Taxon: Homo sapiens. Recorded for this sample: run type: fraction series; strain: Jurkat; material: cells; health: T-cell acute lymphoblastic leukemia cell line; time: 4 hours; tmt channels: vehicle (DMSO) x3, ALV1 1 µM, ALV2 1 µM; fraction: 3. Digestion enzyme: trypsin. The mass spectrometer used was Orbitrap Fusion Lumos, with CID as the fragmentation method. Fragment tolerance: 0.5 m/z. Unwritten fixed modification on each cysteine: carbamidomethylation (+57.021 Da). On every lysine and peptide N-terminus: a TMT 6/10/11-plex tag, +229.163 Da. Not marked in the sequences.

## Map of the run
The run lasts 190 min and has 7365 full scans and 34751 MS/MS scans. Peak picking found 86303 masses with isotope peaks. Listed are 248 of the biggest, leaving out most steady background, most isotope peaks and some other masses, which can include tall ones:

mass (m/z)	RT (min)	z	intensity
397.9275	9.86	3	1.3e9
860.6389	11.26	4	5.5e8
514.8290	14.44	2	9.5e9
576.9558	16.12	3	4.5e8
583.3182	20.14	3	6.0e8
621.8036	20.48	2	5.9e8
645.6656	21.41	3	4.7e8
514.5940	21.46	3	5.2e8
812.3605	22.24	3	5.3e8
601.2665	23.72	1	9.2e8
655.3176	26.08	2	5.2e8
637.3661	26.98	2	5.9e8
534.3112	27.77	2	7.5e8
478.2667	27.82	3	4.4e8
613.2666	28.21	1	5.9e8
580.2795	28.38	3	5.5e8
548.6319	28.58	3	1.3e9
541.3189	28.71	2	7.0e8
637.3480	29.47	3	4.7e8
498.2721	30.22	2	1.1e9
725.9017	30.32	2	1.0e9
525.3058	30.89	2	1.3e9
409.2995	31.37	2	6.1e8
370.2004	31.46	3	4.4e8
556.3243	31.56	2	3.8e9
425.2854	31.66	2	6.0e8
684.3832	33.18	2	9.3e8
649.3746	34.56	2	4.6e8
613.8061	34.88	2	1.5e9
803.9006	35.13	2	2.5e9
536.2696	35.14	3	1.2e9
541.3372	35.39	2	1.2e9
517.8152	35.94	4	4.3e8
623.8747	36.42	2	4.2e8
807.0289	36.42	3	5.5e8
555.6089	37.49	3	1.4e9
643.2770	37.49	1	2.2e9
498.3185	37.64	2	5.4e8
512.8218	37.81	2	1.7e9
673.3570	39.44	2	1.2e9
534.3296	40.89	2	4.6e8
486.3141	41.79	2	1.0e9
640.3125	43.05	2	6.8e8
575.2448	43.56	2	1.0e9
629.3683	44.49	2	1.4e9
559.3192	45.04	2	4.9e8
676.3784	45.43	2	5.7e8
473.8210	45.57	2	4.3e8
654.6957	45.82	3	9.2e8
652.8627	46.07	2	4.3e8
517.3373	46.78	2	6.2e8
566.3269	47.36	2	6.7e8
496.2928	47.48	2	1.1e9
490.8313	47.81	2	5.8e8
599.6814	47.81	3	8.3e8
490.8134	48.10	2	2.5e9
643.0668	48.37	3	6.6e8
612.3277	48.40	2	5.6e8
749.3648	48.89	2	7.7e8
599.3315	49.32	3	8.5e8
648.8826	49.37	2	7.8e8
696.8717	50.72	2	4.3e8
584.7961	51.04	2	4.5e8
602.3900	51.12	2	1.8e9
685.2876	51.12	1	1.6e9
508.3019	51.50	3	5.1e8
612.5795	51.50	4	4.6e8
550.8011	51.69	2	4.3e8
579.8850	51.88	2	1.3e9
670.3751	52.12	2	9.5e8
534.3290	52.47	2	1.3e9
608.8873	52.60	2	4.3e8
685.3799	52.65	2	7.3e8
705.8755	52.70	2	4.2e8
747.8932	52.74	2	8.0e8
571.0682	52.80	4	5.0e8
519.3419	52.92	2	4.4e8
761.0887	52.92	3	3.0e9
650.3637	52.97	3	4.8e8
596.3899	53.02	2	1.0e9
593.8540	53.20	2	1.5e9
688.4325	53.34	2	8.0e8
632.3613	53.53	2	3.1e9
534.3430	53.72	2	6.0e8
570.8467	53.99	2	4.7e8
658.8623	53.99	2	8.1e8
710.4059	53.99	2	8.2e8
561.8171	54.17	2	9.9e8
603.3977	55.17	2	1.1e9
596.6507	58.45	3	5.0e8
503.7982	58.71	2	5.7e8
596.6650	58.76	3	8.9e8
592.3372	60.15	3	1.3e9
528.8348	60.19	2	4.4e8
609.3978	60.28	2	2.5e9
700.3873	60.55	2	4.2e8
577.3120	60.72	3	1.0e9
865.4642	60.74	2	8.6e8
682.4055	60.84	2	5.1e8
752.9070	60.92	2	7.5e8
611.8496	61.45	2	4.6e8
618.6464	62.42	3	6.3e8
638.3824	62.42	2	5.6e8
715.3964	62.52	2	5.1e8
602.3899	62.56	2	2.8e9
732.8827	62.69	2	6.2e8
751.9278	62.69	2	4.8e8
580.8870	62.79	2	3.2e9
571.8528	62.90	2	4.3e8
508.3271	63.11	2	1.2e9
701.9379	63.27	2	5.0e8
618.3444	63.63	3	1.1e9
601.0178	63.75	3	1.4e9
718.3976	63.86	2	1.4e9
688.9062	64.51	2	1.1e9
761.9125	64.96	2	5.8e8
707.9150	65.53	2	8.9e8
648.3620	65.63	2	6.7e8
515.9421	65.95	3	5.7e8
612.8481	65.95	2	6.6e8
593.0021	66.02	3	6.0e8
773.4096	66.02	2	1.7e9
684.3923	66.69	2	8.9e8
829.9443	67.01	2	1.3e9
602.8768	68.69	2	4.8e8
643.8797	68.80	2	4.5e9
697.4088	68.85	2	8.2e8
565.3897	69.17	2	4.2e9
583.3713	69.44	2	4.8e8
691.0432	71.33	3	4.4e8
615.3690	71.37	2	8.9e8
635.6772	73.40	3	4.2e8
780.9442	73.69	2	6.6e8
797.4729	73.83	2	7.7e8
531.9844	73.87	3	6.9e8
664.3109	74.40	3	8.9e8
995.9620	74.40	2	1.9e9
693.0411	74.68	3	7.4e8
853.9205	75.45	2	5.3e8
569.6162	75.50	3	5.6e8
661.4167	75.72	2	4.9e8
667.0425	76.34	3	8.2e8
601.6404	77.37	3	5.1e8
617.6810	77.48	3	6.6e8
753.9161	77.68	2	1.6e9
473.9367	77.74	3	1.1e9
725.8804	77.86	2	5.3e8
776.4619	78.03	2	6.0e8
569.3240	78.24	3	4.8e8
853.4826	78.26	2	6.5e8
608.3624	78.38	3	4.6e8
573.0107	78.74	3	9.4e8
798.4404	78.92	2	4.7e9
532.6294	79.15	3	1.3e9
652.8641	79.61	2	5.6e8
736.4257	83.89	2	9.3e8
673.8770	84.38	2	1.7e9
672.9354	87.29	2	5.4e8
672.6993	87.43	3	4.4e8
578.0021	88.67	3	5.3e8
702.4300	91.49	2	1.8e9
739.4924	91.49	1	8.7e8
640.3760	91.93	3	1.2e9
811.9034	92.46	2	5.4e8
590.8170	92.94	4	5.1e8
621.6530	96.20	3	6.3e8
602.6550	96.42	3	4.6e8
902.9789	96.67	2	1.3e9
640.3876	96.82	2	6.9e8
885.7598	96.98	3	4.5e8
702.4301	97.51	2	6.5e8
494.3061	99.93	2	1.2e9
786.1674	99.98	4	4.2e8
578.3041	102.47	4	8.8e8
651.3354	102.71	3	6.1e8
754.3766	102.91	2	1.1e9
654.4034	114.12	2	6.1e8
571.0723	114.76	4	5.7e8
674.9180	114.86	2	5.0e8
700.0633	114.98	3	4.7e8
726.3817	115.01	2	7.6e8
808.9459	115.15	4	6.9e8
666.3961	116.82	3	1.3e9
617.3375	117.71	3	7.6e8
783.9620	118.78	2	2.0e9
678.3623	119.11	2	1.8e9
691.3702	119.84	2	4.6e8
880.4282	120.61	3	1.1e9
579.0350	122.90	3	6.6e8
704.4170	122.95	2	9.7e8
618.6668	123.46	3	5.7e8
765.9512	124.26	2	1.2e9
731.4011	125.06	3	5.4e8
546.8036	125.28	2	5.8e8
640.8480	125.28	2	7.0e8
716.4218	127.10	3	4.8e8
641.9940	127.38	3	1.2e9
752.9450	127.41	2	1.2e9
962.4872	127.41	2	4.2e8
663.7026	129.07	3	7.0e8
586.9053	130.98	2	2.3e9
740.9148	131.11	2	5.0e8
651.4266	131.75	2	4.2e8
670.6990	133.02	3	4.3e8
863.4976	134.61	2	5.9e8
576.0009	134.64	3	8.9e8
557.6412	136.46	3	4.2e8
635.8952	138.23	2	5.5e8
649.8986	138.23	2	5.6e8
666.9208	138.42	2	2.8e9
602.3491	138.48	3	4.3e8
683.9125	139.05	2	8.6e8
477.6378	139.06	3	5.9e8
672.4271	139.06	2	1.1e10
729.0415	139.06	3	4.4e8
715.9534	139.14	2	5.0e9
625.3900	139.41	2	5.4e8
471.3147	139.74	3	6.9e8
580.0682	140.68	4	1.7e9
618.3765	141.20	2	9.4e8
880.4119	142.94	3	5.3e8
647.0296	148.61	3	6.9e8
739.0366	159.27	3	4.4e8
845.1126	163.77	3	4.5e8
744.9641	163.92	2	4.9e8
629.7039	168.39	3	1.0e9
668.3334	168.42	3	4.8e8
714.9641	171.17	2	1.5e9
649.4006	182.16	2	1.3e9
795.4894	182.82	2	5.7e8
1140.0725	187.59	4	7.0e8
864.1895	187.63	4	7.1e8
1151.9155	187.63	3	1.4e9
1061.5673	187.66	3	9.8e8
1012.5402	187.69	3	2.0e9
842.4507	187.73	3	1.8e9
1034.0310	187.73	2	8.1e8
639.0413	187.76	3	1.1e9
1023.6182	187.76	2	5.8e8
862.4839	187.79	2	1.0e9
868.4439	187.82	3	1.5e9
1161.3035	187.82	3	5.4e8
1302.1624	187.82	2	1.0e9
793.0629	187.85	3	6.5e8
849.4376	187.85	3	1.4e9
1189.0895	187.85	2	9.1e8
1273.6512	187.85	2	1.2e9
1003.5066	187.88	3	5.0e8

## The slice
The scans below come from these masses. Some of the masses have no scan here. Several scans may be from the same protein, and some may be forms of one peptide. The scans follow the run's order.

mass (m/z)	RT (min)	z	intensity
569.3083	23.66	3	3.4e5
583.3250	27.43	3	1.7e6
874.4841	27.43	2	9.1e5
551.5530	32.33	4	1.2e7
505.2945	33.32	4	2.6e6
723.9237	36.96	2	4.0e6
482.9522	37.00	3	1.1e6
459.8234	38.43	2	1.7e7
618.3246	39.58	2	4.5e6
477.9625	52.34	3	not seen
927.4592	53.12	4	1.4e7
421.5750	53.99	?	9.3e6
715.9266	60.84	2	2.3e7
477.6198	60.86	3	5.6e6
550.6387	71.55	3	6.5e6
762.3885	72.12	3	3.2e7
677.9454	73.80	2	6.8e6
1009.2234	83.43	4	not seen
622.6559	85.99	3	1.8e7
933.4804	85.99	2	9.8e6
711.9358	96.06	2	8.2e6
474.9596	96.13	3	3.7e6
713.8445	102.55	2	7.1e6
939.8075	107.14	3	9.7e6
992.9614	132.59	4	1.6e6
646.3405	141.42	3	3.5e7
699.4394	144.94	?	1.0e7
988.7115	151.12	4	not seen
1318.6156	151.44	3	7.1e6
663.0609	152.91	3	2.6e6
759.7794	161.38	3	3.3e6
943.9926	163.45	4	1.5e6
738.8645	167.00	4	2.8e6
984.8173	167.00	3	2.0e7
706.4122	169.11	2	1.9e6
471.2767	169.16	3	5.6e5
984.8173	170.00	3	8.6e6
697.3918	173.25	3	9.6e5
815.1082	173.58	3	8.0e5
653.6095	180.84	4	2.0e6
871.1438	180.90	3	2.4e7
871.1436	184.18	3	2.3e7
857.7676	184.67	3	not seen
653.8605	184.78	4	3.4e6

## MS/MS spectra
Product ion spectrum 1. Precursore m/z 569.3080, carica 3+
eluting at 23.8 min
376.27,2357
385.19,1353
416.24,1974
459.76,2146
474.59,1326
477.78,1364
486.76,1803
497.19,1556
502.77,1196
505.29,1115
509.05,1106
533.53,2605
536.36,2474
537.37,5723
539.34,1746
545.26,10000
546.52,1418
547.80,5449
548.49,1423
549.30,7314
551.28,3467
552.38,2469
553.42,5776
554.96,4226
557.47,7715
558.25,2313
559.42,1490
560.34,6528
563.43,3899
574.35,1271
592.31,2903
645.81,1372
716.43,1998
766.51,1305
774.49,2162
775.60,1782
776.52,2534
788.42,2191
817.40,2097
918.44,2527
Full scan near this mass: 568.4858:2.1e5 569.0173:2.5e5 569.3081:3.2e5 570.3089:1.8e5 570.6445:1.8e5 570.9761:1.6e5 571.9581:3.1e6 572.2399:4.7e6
Candidates, best first:
1. STSSPVTTYHLQR [secure]
Protein: KICSTOR complex protein SZT2 (SZT2, Q5T011)
Labelled peaks:
416.24,y3
459.76,y7++
486.76,b8-H2O++
505.29,b3
553.42,y4
563.43,p-H2O+++
592.31,b4
645.81,b10++
716.43,y5
766.51,b12++
788.42,b6
817.40,y6
918.44,y7

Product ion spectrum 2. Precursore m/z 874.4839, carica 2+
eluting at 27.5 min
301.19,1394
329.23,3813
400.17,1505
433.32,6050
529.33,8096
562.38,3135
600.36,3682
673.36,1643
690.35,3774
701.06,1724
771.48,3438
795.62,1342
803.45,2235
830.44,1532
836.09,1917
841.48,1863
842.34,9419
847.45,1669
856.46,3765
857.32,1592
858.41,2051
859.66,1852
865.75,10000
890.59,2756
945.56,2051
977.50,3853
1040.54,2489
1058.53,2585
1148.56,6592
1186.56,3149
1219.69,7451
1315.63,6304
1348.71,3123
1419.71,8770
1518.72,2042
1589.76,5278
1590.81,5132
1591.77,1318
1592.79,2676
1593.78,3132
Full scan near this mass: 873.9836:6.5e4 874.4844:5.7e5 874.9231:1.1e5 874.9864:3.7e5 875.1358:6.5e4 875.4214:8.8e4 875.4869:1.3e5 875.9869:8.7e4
Candidates, best first:
1. VAEAGNSSIQEGK [secure]
Protein: BRCA2-interacting transcriptional repressor EMSY (EMSY, Q7Z589)
Labelled peaks:
301.19,a1
329.23,b1
400.17,b2
433.32,y2
529.33,b3
562.38,y3
600.36,b4
673.36,y4-NH3
690.35,y4
771.48,b6
803.45,y5
830.44,a7
841.48,b7-NH3
858.41,b7
865.75,p-H2O++
890.59,y6
945.56,b8
977.50,y7
1040.54,b9-H2O
1058.53,b9
1148.56,y9
1186.56,b10
1219.69,y10
1315.63,b11
1348.71,y11
1419.71,y12

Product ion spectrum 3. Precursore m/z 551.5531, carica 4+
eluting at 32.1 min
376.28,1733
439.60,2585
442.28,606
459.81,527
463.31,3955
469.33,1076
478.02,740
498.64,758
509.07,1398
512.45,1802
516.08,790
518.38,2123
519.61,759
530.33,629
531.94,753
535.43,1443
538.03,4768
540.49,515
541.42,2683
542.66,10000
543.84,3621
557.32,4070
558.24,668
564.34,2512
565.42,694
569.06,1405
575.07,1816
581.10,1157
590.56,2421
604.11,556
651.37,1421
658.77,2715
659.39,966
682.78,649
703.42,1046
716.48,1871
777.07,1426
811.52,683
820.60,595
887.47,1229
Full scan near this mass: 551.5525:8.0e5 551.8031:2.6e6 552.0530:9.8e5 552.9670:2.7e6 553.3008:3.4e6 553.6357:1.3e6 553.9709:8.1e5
Candidates, best first:
1. VIDTNDHRPQFSTSK [secure]
Protein: Protocadherin Fat 1 (FAT1, Q14517)
Labelled peaks:
376.28,y1
439.60,y9+++
442.28,b2
463.31,y2
469.33,b10+++
512.45,y7++
518.38,b11+++
557.32,b3
558.24,b3 iso1
564.34,y3
565.42,y3 iso1
590.56,y8++
651.37,y4
658.77,y9++
703.42,b10++
716.48,y10++
777.07,b11++
811.52,b12-H2O++
820.60,b12++
887.47,b6

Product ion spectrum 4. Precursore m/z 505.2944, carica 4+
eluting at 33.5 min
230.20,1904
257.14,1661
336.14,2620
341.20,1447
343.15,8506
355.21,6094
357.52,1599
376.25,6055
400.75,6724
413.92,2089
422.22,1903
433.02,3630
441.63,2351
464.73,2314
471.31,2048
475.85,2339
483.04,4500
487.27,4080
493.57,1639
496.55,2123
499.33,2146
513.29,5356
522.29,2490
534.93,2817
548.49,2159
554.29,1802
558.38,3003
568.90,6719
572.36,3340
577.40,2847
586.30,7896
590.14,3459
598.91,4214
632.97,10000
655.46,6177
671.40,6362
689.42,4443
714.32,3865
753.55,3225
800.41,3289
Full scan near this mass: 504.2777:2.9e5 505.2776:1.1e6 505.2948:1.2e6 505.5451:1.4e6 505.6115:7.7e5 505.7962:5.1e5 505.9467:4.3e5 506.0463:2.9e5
Candidates, best first:
1. QTIHLQADQLQHK [secure]
Protein: BRCA2-interacting transcriptional repressor EMSY (EMSY, Q7Z589)
Labelled peaks:
257.14,y2++
355.21,b4++
376.25,y1
475.85,b6++
483.04,y10+++
499.33,y6++
513.29,y2
534.93,y7++
548.49,b12+++ or y12-H2O+++
554.29,b3-H2O or y12+++
568.90,b8++
572.36,b3
598.91,y8++
632.97,b9++
655.46,y9++
689.42,b10++
753.55,b11++

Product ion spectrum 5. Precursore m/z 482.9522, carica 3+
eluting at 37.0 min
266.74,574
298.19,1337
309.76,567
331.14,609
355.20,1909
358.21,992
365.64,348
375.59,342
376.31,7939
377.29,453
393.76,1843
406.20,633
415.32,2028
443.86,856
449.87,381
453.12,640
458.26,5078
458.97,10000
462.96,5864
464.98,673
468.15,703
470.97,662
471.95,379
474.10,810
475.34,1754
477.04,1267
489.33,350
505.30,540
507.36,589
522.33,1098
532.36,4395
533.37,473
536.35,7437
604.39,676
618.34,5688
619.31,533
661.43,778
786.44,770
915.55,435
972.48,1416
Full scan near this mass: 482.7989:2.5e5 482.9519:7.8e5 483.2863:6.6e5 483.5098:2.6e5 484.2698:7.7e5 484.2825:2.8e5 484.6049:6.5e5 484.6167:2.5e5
Candidates, best first:
1. QM(+15.99)LPAEGVK [secure]
Protein: NBAS subunit of NRZ tethering complex (NBAS, A2RRP1)
Labelled peaks:
266.74,y3++
331.14,y4++
358.21,b1 or b4++
376.31,y1
377.29,y1 iso1
393.76,b5++
406.20,y6-H2O++
415.32,y6++
458.26,b6++
462.96,y7-H2O++
475.34,y2
477.04,p-H2O+++
505.30,b2
532.36,y3
533.37,y3 iso1
536.35,b8++
618.34,b3
619.31,b3 iso1
661.43,y4
786.44,b5
915.55,b6
972.48,b7

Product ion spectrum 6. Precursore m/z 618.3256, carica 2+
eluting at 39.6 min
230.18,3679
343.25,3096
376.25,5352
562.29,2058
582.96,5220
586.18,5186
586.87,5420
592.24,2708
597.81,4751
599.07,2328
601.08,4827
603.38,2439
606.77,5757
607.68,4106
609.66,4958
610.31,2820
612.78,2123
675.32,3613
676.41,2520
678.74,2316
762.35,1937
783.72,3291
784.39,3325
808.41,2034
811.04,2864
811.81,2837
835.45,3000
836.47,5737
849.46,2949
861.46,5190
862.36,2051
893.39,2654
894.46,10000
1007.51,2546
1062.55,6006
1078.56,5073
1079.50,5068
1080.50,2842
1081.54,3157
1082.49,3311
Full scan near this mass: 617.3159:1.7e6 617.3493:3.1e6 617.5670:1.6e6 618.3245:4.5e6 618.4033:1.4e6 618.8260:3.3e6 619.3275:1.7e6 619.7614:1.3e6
Candidates, best first:
1. IGFQCPER [favoured]
Protein: Protein shisa-2 homolog (SHISA2, Q6UWI4), if the peptide is right
Labelled peaks:
343.25,b1
609.66,p-H2O++
675.32,b4
835.45,b5
836.47,y6
893.39,y7

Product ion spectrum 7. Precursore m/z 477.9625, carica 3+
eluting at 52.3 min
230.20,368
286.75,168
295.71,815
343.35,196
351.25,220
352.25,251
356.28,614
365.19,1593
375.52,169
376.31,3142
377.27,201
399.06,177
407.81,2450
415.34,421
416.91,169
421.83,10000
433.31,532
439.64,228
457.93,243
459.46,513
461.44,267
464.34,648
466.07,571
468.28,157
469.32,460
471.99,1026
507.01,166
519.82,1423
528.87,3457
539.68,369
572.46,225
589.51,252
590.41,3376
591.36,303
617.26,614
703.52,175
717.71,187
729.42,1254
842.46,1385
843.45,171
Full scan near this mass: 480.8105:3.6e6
Candidates, best first:
1. HGASFIITK [probable]
Protein: NBAS subunit of NRZ tethering complex (NBAS, A2RRP1)
Labelled peaks:
295.71,y3++
352.25,y4++
356.28,b5-H2O++
365.19,b5++
376.31,y1
377.27,y1 iso1
421.83,b6++
459.46,y2-H2O
471.99,p-H2O+++
519.82,b8-H2O++
528.87,b8++
572.46,y3-H2O
590.41,y3
591.36,y3 iso1
703.52,y4
729.42,b5
842.46,b6
843.45,b6 iso1

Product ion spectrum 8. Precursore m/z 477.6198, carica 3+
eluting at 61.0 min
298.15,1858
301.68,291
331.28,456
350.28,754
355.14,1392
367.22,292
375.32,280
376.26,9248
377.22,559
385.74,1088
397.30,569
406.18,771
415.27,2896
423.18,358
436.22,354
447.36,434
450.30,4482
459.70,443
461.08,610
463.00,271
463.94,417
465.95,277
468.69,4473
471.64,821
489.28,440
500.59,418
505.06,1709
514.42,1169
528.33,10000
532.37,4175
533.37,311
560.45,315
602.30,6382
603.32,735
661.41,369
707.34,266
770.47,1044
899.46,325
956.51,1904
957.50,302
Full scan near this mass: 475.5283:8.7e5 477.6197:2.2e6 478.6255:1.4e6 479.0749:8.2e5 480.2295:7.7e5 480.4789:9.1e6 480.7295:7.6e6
Relative to scan 5, the neutral mass is about 16.00 Da lighter. Shared peaks include that scan's y1, y3, y4, y4++ and y6++. Moved by the same mass, divided by the ion's charge: that scan's b2 to 489.28, b3 to 602.30, b5 to 770.47, b5++ to 385.74, b6 to 899.46.
Candidates, best first:
1. QMLPAEGVK [secure]
Protein: NBAS subunit of NRZ tethering complex (NBAS, A2RRP1)
Labelled peaks:
331.28,y4++
350.28,b4++
376.26,y1
377.22,y1 iso1
385.74,b5++
415.27,y6++
450.30,b6++
489.28,b2
514.42,y3-H2O
528.33,b8++
532.37,y3
533.37,y3 iso1
602.30,b3
603.32,b3 iso1
661.41,y4
770.47,b5
899.46,b6
956.51,b7
957.50,b7 iso1

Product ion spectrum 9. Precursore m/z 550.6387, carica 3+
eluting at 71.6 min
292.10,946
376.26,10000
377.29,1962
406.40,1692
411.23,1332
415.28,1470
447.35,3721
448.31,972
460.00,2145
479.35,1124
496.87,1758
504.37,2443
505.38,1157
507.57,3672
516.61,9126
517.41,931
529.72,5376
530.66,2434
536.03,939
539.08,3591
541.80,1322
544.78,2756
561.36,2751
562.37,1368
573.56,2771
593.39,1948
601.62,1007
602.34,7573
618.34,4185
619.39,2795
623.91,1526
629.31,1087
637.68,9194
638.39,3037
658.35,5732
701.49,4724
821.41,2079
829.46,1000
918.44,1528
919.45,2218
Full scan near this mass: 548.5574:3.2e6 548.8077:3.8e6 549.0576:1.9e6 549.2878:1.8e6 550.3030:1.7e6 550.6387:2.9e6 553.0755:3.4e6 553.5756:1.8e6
Candidates, best first:
1. EFEPDAIGGGAK as its M+1 isotope [secure]
Protein: Sec1 family domain-containing protein 2 (SCFD2, Q8WU76)
Labelled peaks:
376.26,y1
377.29,y1 iso1
447.35,y2
448.31,y2 iso1
460.00,b6++
504.37,y3
507.57,y9++ or b7-H2O++
516.61,b7++
544.78,b8++
561.36,y4
562.37,y4 iso1
573.56,b9++
618.34,y5
637.68,b11++
829.46,b5-H2O
918.44,b6

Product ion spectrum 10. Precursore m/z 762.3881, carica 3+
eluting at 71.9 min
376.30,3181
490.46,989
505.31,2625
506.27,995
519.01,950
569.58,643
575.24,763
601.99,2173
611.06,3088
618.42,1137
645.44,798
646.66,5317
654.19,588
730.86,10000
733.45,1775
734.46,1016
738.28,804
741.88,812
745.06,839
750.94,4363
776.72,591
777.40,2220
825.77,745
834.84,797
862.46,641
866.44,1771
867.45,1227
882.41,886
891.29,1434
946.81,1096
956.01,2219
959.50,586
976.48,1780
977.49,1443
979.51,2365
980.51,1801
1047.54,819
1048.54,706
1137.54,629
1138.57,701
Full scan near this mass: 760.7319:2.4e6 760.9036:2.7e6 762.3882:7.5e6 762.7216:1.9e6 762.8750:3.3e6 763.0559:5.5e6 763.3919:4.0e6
Candidates, best first:
1. CGGAYQIGTTANEDLEK [secure]
Protein: NBAS subunit of NRZ tethering complex (NBAS, A2RRP1)
Labelled peaks:
376.30,y1
490.46,b7++
505.31,y2
506.27,y2 iso1
519.01,b8++
569.58,b9++
575.24,b4
611.06,b10-H2O++
618.42,y3
646.66,b11-H2O++
654.19,y10++
733.45,y4
734.46,y4 iso1
738.28,b5
862.46,y5
866.44,b6
867.45,b6 iso1
891.29,b15++ or y14++
959.50,y6-NH3
976.48,y6
979.51,b7
980.51,b7 iso1
1047.54,y7
1137.54,b9

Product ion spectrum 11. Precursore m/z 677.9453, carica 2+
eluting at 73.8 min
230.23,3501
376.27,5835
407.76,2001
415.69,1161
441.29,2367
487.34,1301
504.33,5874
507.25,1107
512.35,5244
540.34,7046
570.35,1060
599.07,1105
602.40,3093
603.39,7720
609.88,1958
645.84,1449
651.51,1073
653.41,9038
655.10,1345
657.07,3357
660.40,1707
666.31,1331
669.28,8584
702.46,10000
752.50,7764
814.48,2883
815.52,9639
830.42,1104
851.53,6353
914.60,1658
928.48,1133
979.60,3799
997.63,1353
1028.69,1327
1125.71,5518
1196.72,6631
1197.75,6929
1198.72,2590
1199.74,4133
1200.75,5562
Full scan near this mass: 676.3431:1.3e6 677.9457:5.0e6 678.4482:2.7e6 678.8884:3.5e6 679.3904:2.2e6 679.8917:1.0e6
Candidates, best first:
1. PNVIVVQK [secure]
Protein: BRCA2-interacting transcriptional repressor EMSY (EMSY, Q7Z589)
Labelled peaks:
376.27,y1
441.29,b2
487.34,y2-NH3
504.33,y2
512.35,a3
540.34,b3
603.39,y3
653.41,b4
669.28,p-H2O++
702.46,y4
752.50,b5
815.52,y5
851.53,b6
914.60,y6
979.60,b7
1028.69,y7

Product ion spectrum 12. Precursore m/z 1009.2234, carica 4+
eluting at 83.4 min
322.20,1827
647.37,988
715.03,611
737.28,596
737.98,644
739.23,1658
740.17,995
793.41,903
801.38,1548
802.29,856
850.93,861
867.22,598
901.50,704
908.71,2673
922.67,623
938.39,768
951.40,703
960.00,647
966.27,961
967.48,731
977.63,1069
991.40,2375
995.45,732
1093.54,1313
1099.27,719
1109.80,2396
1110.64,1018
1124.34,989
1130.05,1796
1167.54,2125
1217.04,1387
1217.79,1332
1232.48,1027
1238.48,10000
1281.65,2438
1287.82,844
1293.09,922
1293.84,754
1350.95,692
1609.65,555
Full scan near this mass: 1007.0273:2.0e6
Candidates, best first:
1. YCADQQPEN(+0.98)HEVDTSVSGAGCTTYKEPLDFR [outside chance]
Protein: RAB7A-interacting MON1-CCZ1 complex subunit 1 (RIMOC1, A6NDU8), if the peptide is right
Labelled peaks:
322.20,y2
647.37,y5
737.28,b10++
739.23,b4
740.17,b4 iso1
867.22,b5
908.71,b13++
922.67,y14++
966.27,y15++
995.45,b6
1093.54,y27-H2O+++ or y27-NH3+++
1099.27,y27+++
1109.80,y18++
1130.05,b26+++
1167.54,y19++
1217.04,y20++
1238.48,b29+++

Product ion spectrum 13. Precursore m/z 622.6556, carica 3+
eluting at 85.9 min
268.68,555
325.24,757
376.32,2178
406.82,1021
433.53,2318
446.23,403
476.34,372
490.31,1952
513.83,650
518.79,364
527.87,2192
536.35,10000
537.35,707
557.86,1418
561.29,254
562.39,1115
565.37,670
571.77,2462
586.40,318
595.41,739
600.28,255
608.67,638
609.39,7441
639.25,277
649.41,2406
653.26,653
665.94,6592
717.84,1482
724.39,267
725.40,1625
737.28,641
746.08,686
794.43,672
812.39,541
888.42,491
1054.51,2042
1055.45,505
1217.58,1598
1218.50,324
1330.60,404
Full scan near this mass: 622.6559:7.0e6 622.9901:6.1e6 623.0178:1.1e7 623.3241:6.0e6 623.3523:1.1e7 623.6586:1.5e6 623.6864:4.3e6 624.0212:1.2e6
Candidates, best first:
1. TNYEGPYYICK [secure]
Protein: Zinc finger CCCH domain-containing protein 7A (ZC3H7A, Q8IWR0)
Labelled peaks:
268.68,y2++
325.24,y3++
376.32,y1
406.82,y4++
446.23,b6++
518.79,b7-H2O++
527.87,b7++
536.35,y2
537.35,y2 iso1
565.37,y7++
600.28,b8-H2O++
609.39,b8++
649.41,y3
665.94,b9++
746.08,b10++
812.39,y4
1054.51,b7
1055.45,b7 iso1
1217.58,b8
1218.50,b8 iso1
1330.60,b9

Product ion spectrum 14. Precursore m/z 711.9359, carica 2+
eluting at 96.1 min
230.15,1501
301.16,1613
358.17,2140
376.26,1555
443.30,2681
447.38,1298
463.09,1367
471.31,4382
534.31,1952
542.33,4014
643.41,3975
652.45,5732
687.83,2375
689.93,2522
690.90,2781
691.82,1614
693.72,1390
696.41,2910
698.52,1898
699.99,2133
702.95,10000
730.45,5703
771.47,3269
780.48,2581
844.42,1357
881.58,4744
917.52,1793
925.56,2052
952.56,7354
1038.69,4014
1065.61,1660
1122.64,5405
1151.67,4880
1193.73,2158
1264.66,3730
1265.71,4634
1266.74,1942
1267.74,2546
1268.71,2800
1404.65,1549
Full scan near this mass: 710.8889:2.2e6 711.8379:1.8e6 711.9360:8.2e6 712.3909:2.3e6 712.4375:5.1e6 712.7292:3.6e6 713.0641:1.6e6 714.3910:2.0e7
Candidates, best first:
1. AGLATAGPGLLPR [secure]
Protein: Trinucleotide repeat-containing gene 18 protein (TNRC18, O15417)
Labelled peaks:
301.16,b1
358.17,b2
443.30,a3
471.31,b3
542.33,b4
643.41,b5
652.45,y6
696.41,b6-H2O
702.95,p-H2O++
771.47,b7
780.48,y8
881.58,y9
925.56,b9
952.56,y10
1038.69,b10
1065.61,y11
1122.64,y12
1151.67,b11

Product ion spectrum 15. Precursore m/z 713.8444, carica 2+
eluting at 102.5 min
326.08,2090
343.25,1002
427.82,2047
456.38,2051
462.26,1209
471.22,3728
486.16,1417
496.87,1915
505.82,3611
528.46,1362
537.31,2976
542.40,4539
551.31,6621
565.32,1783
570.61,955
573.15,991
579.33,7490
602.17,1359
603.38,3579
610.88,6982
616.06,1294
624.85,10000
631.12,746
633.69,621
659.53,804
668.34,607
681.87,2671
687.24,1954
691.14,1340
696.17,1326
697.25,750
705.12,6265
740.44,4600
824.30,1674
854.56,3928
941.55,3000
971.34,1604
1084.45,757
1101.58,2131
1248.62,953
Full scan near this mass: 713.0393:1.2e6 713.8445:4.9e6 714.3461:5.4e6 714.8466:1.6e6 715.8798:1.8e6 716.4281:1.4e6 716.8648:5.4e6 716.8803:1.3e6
Candidates, best first:
1. LIFHNSCFC [secure]
Protein: LIM domain-containing protein 2 (LIMD2, Q9BT23)
Labelled peaks:
326.08,y2
343.25,b1
427.82,b5++
456.38,b2
471.22,b6++
486.16,y3
551.31,b7++
573.15,y4
603.38,b3
624.85,b8++
687.24,y5
705.12,p-H2O++
740.44,b4
824.30,y6
854.56,b5
941.55,b6
971.34,y7
1084.45,y8
1101.58,b7
1248.62,b8

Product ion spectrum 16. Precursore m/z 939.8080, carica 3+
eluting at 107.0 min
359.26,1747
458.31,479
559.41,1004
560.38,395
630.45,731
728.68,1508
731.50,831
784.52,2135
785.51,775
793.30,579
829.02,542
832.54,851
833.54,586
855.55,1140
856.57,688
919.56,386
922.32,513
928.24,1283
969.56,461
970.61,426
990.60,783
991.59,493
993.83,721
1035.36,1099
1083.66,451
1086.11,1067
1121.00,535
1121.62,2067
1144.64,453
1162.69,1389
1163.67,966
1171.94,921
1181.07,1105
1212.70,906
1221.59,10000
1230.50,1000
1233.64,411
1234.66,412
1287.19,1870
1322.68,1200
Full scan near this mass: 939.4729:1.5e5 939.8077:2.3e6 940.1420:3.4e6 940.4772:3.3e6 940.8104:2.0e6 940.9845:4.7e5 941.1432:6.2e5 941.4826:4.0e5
Candidates, best first: none found

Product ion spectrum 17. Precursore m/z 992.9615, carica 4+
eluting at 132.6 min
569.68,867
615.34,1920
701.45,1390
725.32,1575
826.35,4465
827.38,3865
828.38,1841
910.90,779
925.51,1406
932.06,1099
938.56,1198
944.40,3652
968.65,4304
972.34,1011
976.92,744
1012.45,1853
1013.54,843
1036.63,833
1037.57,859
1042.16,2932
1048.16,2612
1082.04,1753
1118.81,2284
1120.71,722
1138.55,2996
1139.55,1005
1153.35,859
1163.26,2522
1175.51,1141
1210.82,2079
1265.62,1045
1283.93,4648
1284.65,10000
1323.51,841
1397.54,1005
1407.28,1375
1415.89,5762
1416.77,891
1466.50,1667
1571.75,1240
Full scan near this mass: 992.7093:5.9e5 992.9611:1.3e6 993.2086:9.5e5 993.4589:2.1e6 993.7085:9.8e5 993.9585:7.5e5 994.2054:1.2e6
Candidates, best first:
1. SANIPDPLTPSESTQELHASDM(+15.99)PEYSVTNEFCR as its M+1 isotope [probable]
Protein: Dedicator of cytokinesis protein 10 (DOCK10, Q96BY6)
Labelled peaks:
615.34,b4
701.45,y11++
725.32,y5
826.35,y6
925.51,y7
944.40,y24+++
1012.45,y8
1013.54,y8 iso1
1036.63,y17++
1037.57,b8
1118.81,y29+++
1120.71,b9-H2O
1138.55,b9
1139.55,b9 iso1
1153.35,b20++
1175.51,y9
1210.82,b21++
1283.93,b22++
1323.51,y22++
1397.54,b24++
1415.89,y24++
1466.50,y25++

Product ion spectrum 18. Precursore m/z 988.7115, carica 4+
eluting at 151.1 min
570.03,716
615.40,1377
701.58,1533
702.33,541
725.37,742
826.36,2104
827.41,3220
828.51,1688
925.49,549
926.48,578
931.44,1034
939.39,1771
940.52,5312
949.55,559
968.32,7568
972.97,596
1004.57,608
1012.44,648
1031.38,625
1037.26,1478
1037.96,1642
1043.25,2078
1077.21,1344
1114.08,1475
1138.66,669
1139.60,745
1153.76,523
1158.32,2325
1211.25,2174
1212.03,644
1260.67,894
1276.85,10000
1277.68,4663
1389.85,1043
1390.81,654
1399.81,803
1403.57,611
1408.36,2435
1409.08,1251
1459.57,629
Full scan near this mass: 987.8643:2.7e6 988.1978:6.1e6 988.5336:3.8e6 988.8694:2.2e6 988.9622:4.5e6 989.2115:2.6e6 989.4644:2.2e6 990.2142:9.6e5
Candidates, best first:
1. SANIPDPLTPSESTQELHASDMPEYSVTNEFCR [probable]
Protein: Dedicator of cytokinesis protein 10 (DOCK10, Q96BY6)
Labelled peaks:
615.40,b4
701.58,y11++
725.37,y5
826.36,y6
827.41,b6
828.51,b6 iso1
925.49,y7
1012.44,y8
1138.66,b9

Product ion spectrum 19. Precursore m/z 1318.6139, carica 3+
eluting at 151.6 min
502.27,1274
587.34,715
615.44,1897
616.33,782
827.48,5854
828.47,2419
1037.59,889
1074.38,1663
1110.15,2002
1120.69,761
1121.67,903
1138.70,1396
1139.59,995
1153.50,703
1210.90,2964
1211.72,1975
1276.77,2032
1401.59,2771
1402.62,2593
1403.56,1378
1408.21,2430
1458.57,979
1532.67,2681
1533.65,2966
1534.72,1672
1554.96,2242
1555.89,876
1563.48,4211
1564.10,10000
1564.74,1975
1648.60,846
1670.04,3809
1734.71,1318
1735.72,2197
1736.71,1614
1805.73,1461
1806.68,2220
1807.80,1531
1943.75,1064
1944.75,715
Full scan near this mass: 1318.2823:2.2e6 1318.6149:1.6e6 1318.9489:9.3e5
Candidates, best first:
1. SANIPDPLTPSESTQ(+0.98)ELHASDMPEYSVTNEFCR as its M+1 isotope [probable]
Protein: Dedicator of cytokinesis protein 10 (DOCK10, Q96BY6)
Labelled peaks:
502.27,b3
587.34,a4
615.44,b4
616.33,b4 iso1
827.48,b6
828.47,b6 iso1
1037.59,b8
1074.38,b18++
1110.15,b19++
1120.69,b9-H2O
1121.67,b9-NH3
1138.70,b9
1139.59,b9 iso1
1153.50,b20++
1210.90,b21++
1276.77,b22++
1401.59,y11
1402.62,y11 iso1
1408.21,y24++
1458.57,y25++
1532.67,y12
1533.65,y12 iso1
1563.48,y27++
1670.04,y29++
1734.71,y14
1805.73,y15

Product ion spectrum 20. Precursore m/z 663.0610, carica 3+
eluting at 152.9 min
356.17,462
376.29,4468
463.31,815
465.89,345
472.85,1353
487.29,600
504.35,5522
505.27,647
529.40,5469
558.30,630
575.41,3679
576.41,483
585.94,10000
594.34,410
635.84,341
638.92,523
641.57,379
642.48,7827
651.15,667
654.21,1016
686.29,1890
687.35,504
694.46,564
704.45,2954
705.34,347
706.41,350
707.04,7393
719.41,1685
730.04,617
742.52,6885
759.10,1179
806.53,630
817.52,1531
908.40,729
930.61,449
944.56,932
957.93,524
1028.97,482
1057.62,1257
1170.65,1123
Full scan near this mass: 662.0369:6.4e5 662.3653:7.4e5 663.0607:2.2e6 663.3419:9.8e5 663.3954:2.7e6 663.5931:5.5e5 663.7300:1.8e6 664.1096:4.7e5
Candidates, best first:
1. IASM(+15.99)APGALLLEAQK [secure]
Protein: Vacuolar protein sorting-associated protein 16 homolog (VPS16, Q9H269)
Labelled peaks:
376.29,y1
465.89,y6++
472.85,b8++
487.29,y2-NH3
504.35,y2
505.27,y2 iso1
529.40,b9++
575.41,y3
576.41,y3 iso1
585.94,b10++
642.48,b11++
704.45,y4
705.34,y4 iso1
707.04,b12++
719.41,b5
742.52,b13++
806.53,b14++
817.52,y5
930.61,y6
944.56,b8
1057.62,b9
1170.65,b10

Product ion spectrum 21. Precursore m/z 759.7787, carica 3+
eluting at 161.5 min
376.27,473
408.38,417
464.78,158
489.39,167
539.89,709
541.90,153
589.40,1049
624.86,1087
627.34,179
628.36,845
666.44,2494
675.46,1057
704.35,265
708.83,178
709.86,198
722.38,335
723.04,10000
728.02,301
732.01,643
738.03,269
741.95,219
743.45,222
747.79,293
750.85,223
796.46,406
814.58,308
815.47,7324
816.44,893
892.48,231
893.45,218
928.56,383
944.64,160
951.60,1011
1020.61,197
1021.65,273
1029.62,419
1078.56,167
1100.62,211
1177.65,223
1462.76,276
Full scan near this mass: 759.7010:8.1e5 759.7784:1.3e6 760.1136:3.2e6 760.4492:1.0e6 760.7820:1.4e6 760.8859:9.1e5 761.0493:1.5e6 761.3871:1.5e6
Candidates, best first:
1. EVGIPAPNAVATLPDNIK [secure]
Protein: Zinc finger protein 609 (ZNF609, O15014)
Labelled peaks:
376.27,y1
408.38,y5++
489.39,y2
539.89,b9++
589.40,b10++
624.86,b11++
628.36,b4
666.44,b12-H2O++
675.46,b12++
723.04,b13-H2O++
732.01,b13++
796.46,b6
815.47,y5
816.44,y5 iso1
928.56,y6
951.60,b17++
1029.62,y7
1078.56,b9
1100.62,y8
1177.65,b10
1462.76,b13

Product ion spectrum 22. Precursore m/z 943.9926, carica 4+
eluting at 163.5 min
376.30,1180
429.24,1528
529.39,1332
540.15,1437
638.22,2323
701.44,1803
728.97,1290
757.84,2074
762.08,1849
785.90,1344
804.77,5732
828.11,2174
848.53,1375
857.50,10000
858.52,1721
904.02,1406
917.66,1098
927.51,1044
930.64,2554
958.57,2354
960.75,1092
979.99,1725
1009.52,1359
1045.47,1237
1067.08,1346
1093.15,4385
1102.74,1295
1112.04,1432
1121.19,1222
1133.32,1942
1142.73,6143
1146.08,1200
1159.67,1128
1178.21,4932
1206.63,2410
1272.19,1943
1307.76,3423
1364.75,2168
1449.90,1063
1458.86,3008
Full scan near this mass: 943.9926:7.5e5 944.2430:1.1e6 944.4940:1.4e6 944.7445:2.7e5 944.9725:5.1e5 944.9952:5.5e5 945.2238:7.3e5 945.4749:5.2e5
Candidates, best first:
1. ALATSMLTGEAGSLPSTHMVVAGMANSTPQQQK [probable]
Protein: BRCA2-interacting transcriptional repressor EMSY (EMSY, Q7Z589)
Labelled peaks:
376.30,y1
429.24,y5++
857.50,y5
858.52,y5 iso1
917.66,b7
958.57,y6
1045.47,y7
1093.15,b20++
1112.04,y19-H2O++
1121.19,y19++
1142.73,b21++
1159.67,y8
1206.63,b23++
1272.19,b24++
1307.76,b25++
1364.75,b26++
1449.90,b28-H2O++
1458.86,b28++

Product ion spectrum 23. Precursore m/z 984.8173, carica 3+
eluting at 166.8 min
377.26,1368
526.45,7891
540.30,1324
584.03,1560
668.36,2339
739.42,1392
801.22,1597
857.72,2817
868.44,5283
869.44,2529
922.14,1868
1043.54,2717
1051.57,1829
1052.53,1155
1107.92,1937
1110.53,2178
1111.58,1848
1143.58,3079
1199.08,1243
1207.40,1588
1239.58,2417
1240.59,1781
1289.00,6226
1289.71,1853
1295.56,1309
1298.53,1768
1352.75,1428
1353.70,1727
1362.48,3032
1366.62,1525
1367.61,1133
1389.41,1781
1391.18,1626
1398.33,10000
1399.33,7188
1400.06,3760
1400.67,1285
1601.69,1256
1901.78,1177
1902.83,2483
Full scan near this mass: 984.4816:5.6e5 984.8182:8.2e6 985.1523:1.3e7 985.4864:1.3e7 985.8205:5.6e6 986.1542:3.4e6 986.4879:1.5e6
Candidates, best first:
1. FYQAELEELSFAEDTEECRK [secure]
Protein: Serpin B8 (SERPINB8, P50452)
Labelled peaks:
377.26,b1
526.45,y6++
540.30,b2
584.03,y7++
668.36,b3
739.42,b4
801.22,y11++
857.72,y12++
868.44,b5
869.44,b5 iso1
922.14,y13++
1051.57,y6
1052.53,y6 iso1
1107.92,y16++
1110.53,b7
1111.58,b7 iso1
1207.40,y18++
1239.58,b8
1240.59,b8 iso1
1289.00,b19++ or y19++
1295.56,y8
1352.75,b9
1366.62,y9
1367.61,y9 iso1
1901.78,b14

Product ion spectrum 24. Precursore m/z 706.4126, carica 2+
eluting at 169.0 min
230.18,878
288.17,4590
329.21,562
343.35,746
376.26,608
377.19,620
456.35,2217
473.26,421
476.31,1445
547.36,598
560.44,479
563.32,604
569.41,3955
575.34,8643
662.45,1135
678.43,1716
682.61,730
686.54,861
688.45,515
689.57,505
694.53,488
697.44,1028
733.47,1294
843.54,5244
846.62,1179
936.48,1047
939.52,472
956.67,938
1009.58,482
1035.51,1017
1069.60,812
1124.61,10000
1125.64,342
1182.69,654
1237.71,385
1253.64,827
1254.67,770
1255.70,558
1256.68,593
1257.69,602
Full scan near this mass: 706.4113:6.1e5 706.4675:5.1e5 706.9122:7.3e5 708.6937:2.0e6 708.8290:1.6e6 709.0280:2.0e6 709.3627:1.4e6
Candidates, best first:
1. FVSVALYDLR [secure]
Protein: Dedicator of cytokinesis protein 10 (DOCK10, Q96BY6)
Labelled peaks:
288.17,y2
377.19,b1
476.31,b2
563.32,b3
662.45,b4
697.44,p-H2O++
733.47,b5
846.62,b6
936.48,y8
1009.58,b7
1035.51,y9
1124.61,b8
1125.64,b8 iso1
1237.71,b9

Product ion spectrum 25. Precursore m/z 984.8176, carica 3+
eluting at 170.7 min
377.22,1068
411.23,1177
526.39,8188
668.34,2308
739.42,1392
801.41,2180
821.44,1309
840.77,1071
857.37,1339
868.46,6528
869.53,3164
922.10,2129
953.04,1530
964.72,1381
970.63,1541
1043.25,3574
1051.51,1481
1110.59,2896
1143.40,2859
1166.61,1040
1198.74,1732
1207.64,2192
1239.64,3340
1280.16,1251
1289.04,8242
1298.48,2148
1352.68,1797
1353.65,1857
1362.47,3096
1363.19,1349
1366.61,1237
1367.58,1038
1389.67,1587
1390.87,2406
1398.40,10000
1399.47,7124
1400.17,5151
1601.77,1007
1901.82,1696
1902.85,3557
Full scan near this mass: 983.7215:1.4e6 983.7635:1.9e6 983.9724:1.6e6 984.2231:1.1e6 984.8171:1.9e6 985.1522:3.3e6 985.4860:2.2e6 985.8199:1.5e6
Same precursor as scan 23, but 4 min later. Shared peaks include that scan's b8, b9, b14, y6, y6++, y9, y12++ and y13++.
Candidates, best first:
1. FYQAELEELSFAEDTEECRK [secure]
Protein: Serpin B8 (SERPINB8, P50452)
Labelled peaks:
377.22,b1
411.23,y4++
526.39,y6++
668.34,b3
739.42,b4
821.44,y4
857.37,y12++
868.46,b5
869.53,b5 iso1
922.10,y13++
1043.25,y15++
1051.51,y6
1110.59,b7
1143.40,y17++
1166.61,y7
1239.64,b8
1289.04,b19++ or y19++
1352.68,b9
1353.65,b9 iso1
1366.61,y9
1367.58,y9 iso1
1901.82,b14

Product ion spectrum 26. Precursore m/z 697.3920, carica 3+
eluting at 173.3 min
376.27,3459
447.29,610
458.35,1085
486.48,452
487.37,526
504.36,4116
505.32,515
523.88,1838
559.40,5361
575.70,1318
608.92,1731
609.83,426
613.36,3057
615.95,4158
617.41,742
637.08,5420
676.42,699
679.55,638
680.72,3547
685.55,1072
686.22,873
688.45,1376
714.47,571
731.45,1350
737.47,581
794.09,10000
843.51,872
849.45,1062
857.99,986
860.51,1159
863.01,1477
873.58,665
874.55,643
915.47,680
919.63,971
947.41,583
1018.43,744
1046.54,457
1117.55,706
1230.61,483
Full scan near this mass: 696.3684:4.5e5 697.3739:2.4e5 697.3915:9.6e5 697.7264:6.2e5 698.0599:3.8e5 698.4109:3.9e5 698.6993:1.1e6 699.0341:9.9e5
Candidates, best first:
1. SSPATLEMAIENLQK [secure]
Protein: DNA-binding protein RFX2 (RFX2, P48378)
Labelled peaks:
376.27,y1
458.35,b7++
504.36,y2
505.32,y2 iso1
523.88,b8++
559.40,b9++
615.95,b10++
617.41,y3
680.72,b11++
714.47,y4-NH3
731.45,y4
737.47,b12++
794.09,b13++
843.51,y5-NH3
857.99,b14++
860.51,y5
915.47,b7
1046.54,b8
1117.55,b9
1230.61,b10

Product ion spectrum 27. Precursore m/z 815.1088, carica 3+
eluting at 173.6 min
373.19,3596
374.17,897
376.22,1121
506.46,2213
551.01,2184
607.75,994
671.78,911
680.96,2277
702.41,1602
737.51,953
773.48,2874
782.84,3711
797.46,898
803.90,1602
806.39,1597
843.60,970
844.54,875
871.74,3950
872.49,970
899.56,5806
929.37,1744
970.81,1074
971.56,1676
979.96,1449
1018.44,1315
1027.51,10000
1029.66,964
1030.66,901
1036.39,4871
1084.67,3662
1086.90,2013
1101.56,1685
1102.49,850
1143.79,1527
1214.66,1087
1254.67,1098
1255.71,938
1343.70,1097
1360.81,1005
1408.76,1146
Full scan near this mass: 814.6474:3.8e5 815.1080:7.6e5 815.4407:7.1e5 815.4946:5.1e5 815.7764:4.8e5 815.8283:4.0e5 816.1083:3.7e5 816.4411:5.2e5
Candidates, best first:
1. Q(+0.98)MLLGASVALENGNIDTITPR [outside chance]
Protein: Dedicator of cytokinesis protein 10 (DOCK10, Q96BY6), if the peptide is right
Labelled peaks:
373.19,y3
374.17,y3 iso1
551.01,y10++
607.75,b10++
671.78,y12++
702.41,y6
773.48,b5
797.46,y7-H2O
871.74,b15++
929.37,y8 or b16++
979.96,b17++
1027.51,b18-H2O++
1036.39,b18++
1086.90,b19++
1101.56,b9
1102.49,b9 iso1
1214.66,b10
1343.70,b11

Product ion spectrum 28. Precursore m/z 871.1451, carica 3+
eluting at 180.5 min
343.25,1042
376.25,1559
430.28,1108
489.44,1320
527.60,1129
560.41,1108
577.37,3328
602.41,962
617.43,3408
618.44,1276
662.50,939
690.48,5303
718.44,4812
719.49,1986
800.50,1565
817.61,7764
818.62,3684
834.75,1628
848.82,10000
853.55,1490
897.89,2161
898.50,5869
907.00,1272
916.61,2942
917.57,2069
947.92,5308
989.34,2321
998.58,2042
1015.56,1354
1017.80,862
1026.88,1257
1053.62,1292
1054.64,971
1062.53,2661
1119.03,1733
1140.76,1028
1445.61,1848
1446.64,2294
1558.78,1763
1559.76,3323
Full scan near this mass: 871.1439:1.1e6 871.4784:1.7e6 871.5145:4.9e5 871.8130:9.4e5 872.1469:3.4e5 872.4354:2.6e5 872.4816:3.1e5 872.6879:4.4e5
Candidates, best first:
1. LNLDDSQWEDIHVVTGALK [secure]
Protein: Rho GTPase-activating protein 15 (ARHGAP15, Q53QZ3)
Labelled peaks:
343.25,b1
376.25,y1
489.44,y2
560.41,y3
617.43,y4
618.44,y4 iso1
718.44,y5
719.49,y5 iso1
800.50,b5 or y6-NH3
817.61,y6
818.62,y6 iso1
848.82,b12++
907.00,y14++
916.61,y7
917.57,y7 iso1
947.92,b14++
1015.56,b7
1017.80,b16-H2O++
1026.88,b16++
1053.62,y8
1054.64,y8 iso1
1119.03,b18++
1445.61,b10
1558.78,b11

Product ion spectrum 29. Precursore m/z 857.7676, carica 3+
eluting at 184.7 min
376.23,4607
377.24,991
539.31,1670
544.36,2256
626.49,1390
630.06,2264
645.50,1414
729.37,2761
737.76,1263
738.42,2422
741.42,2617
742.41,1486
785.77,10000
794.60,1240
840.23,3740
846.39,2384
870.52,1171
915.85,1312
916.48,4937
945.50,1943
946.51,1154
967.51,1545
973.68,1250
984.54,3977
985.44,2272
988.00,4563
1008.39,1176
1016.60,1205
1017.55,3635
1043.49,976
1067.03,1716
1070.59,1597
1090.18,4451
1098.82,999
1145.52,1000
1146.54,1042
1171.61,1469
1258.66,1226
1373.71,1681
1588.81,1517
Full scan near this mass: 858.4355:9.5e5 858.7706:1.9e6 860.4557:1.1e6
Candidates, best first:
1. TAFD(-18.01)DAIAELDTLNEDSYK [outside chance]
2. TAFDD(-18.01)AIAELDTLNEDSYK [outside chance]
3. T(-18.01)AFDDAIAELDTLNEDSYK [outside chance]
Localization is not certain.
Protein: 14-3-3 protein gamma (YWHAG, P61981)
Labelled peaks (first sequence):
376.23,y1
377.24,y1 iso1
539.31,y2
626.49,y3
630.06,b10++
737.76,b12++
741.42,y4
742.41,y4 iso1
785.77,b13-H2O++
794.60,b13++
870.52,y5 or y13++
915.85,b15++
945.50,b7
946.51,b7 iso1
967.51,y6-NH3
973.68,b16++
984.54,y6
985.44,y6 iso1
1016.60,b8
1098.82,b18++
1145.52,b9
1258.66,b10
1373.71,b11

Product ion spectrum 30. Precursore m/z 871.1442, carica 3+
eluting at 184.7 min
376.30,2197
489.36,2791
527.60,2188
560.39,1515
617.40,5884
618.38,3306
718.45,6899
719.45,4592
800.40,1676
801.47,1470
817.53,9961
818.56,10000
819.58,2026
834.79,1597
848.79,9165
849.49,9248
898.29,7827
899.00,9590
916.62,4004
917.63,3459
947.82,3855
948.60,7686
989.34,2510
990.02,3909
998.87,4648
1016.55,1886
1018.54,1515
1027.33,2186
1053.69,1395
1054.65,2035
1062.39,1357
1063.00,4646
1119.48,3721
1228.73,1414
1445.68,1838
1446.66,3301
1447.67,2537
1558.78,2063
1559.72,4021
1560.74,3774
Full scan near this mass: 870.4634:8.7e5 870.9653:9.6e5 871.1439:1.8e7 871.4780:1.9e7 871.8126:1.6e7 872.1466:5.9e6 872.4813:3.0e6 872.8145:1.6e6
Same precursor as scan 28, but 4 min later. The peaks in common include scan 28's y1, y2, y3, y4, y5, y6, y7 and y8.
Candidates, best first:
1. LNLDDSQWEDIHVVTGALK [secure]
Protein: Rho GTPase-activating protein 15 (ARHGAP15, Q53QZ3)
Labelled peaks:
376.30,y1
489.36,y2
527.60,y8++ or y12-NH3+++
560.39,y3
617.40,y4
718.45,y5
800.40,b5
817.53,y6
848.79,b12++
898.29,b13++
916.62,y7
947.82,b14++
989.34,b15-H2O++ or b15-NH3++
1053.69,y8
1062.39,b17++
1445.68,b10
1558.78,b11

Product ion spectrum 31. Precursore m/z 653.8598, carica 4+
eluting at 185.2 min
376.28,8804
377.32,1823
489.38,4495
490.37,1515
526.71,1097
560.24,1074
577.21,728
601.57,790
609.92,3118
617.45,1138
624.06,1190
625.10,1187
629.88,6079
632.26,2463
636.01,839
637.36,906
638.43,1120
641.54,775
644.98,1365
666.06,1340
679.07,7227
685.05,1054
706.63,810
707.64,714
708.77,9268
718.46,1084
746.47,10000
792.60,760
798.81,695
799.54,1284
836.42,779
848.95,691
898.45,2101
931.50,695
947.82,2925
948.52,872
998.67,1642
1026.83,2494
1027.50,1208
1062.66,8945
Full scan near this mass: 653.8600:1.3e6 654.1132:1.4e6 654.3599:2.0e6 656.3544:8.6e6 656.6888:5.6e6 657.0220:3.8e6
Candidates, best first:
1. LN(+0.98)LDDSQWEDIHVVTGALK [uncertain]
2. LNLDDSQWEDIHVVTGALK as its M+1 isotope [outside chance]
3. LNLDDSQ(+0.98)WEDIHVVTGALK [outside chance]
Deamidation and a 13C precursor both add about 1 Da.
Protein: Rho GTPase-activating protein 15 (ARHGAP15, Q53QZ3)
Labelled peaks (first sequence):
376.28,y1
377.32,y1 iso1
489.38,y2
490.37,y2 iso1
560.24,y3
617.45,y4
641.54,y10++
718.46,y5
798.81,y12++
848.95,b12++
947.82,b14++
998.67,b15++
1026.83,b16++
1062.66,b17++

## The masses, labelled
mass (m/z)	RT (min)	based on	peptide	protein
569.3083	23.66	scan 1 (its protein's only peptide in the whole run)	STSSPVTTYHLQR	SZT2 (rests on one peptide)
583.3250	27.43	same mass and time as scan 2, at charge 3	VAEAGNSSIQEGK	EMSY
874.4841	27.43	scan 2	VAEAGNSSIQEGK	EMSY
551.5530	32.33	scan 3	VIDTNDHRPQFSTSK	FAT1
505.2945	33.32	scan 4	QTIHLQADQLQHK	EMSY
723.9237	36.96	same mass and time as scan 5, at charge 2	QM(+15.99)LPAEGVK	NBAS
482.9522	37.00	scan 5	QM(+15.99)LPAEGVK	NBAS
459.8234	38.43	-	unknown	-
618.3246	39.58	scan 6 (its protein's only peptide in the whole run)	IGFQCPER (uncertain)	SHISA2, if the peptide is right (rests on one peptide)
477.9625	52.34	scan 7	HGASFIITK	NBAS
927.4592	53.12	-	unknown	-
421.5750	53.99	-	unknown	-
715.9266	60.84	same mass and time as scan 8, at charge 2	QMLPAEGVK	NBAS
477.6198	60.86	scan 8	QMLPAEGVK	NBAS
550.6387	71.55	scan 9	EFEPDAIGGGAK as its M+1 isotope	SCFD2
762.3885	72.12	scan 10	CGGAYQIGTTANEDLEK	NBAS
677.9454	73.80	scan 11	PNVIVVQK	EMSY
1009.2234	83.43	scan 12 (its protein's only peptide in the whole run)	YCADQQPEN(+0.98)HEVDTSVSGAGCTTYKEPLDFR (only a guess)	RIMOC1, if the peptide is right (rests on one peptide)
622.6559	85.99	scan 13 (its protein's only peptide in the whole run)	TNYEGPYYICK	ZC3H7A (rests on one peptide)
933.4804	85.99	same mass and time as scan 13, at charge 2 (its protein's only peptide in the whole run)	TNYEGPYYICK	ZC3H7A (rests on one peptide)
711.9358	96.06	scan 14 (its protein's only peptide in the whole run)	AGLATAGPGLLPR	TNRC18 (rests on one peptide)
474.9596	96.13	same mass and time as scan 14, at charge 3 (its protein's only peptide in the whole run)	AGLATAGPGLLPR	TNRC18 (rests on one peptide)
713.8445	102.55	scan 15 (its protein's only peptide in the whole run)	LIFHNSCFC	LIMD2 (rests on one peptide)
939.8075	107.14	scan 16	unknown	-
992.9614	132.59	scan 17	SANIPDPLTPSESTQELHASDM(+15.99)PEYSVTNEFCR as its M+1 isotope	DOCK10
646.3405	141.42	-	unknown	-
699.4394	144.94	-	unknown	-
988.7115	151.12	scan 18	SANIPDPLTPSESTQELHASDMPEYSVTNEFCR	DOCK10
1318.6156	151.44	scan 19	SANIPDPLTPSESTQ(+0.98)ELHASDMPEYSVTNEFCR as its M+1 isotope	DOCK10
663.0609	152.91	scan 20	IASM(+15.99)APGALLLEAQK	VPS16
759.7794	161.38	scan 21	EVGIPAPNAVATLPDNIK	ZNF609
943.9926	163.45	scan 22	ALATSMLTGEAGSLPSTHMVVAGMANSTPQQQK	EMSY
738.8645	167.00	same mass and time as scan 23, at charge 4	FYQAELEELSFAEDTEECRK	SERPINB8
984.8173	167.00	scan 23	FYQAELEELSFAEDTEECRK	SERPINB8
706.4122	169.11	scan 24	FVSVALYDLR	DOCK10
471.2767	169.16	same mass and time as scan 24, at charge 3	FVSVALYDLR	DOCK10
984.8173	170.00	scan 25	FYQAELEELSFAEDTEECRK	SERPINB8
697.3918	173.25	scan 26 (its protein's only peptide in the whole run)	SSPATLEMAIENLQK	RFX2 (rests on one peptide)
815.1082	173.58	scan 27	Q(+0.98)MLLGASVALENGNIDTITPR (only a guess)	DOCK10, if the peptide is right
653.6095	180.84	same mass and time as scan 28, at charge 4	LNLDDSQWEDIHVVTGALK	ARHGAP15
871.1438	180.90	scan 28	LNLDDSQWEDIHVVTGALK	ARHGAP15
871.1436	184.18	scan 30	LNLDDSQWEDIHVVTGALK	ARHGAP15
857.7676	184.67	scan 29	TAFD(-18.01)DAIAELDTLNEDSYK (site uncertain)	YWHAG
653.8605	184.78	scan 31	LN(+0.98)LDDSQWEDIHVVTGALK (uncertain)	ARHGAP15

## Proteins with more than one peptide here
- Scans 2, 4, 11 and 22: 4 peptides of BRCA2-interacting transcriptional repressor EMSY (EMSY, Q7Z589). These scans cover residues 576-583, 698-710, 978-990 and 1174-1206 of its 1322 residues.
- Scans 5, 7, 8 and 10: 3 peptides of NBAS subunit of NRZ tethering complex (NBAS, A2RRP1). These scans cover residues 46-54, 1453-1469 and 2232-2240 of its 2371 residues.
- Scans 17, 18, 19 and 24: 2 peptides of Dedicator of cytokinesis protein 10 (DOCK10, Q96BY6). These scans cover residues 424-433 and 1117-1149 of its 2186 residues. Scan 27 may belong here too.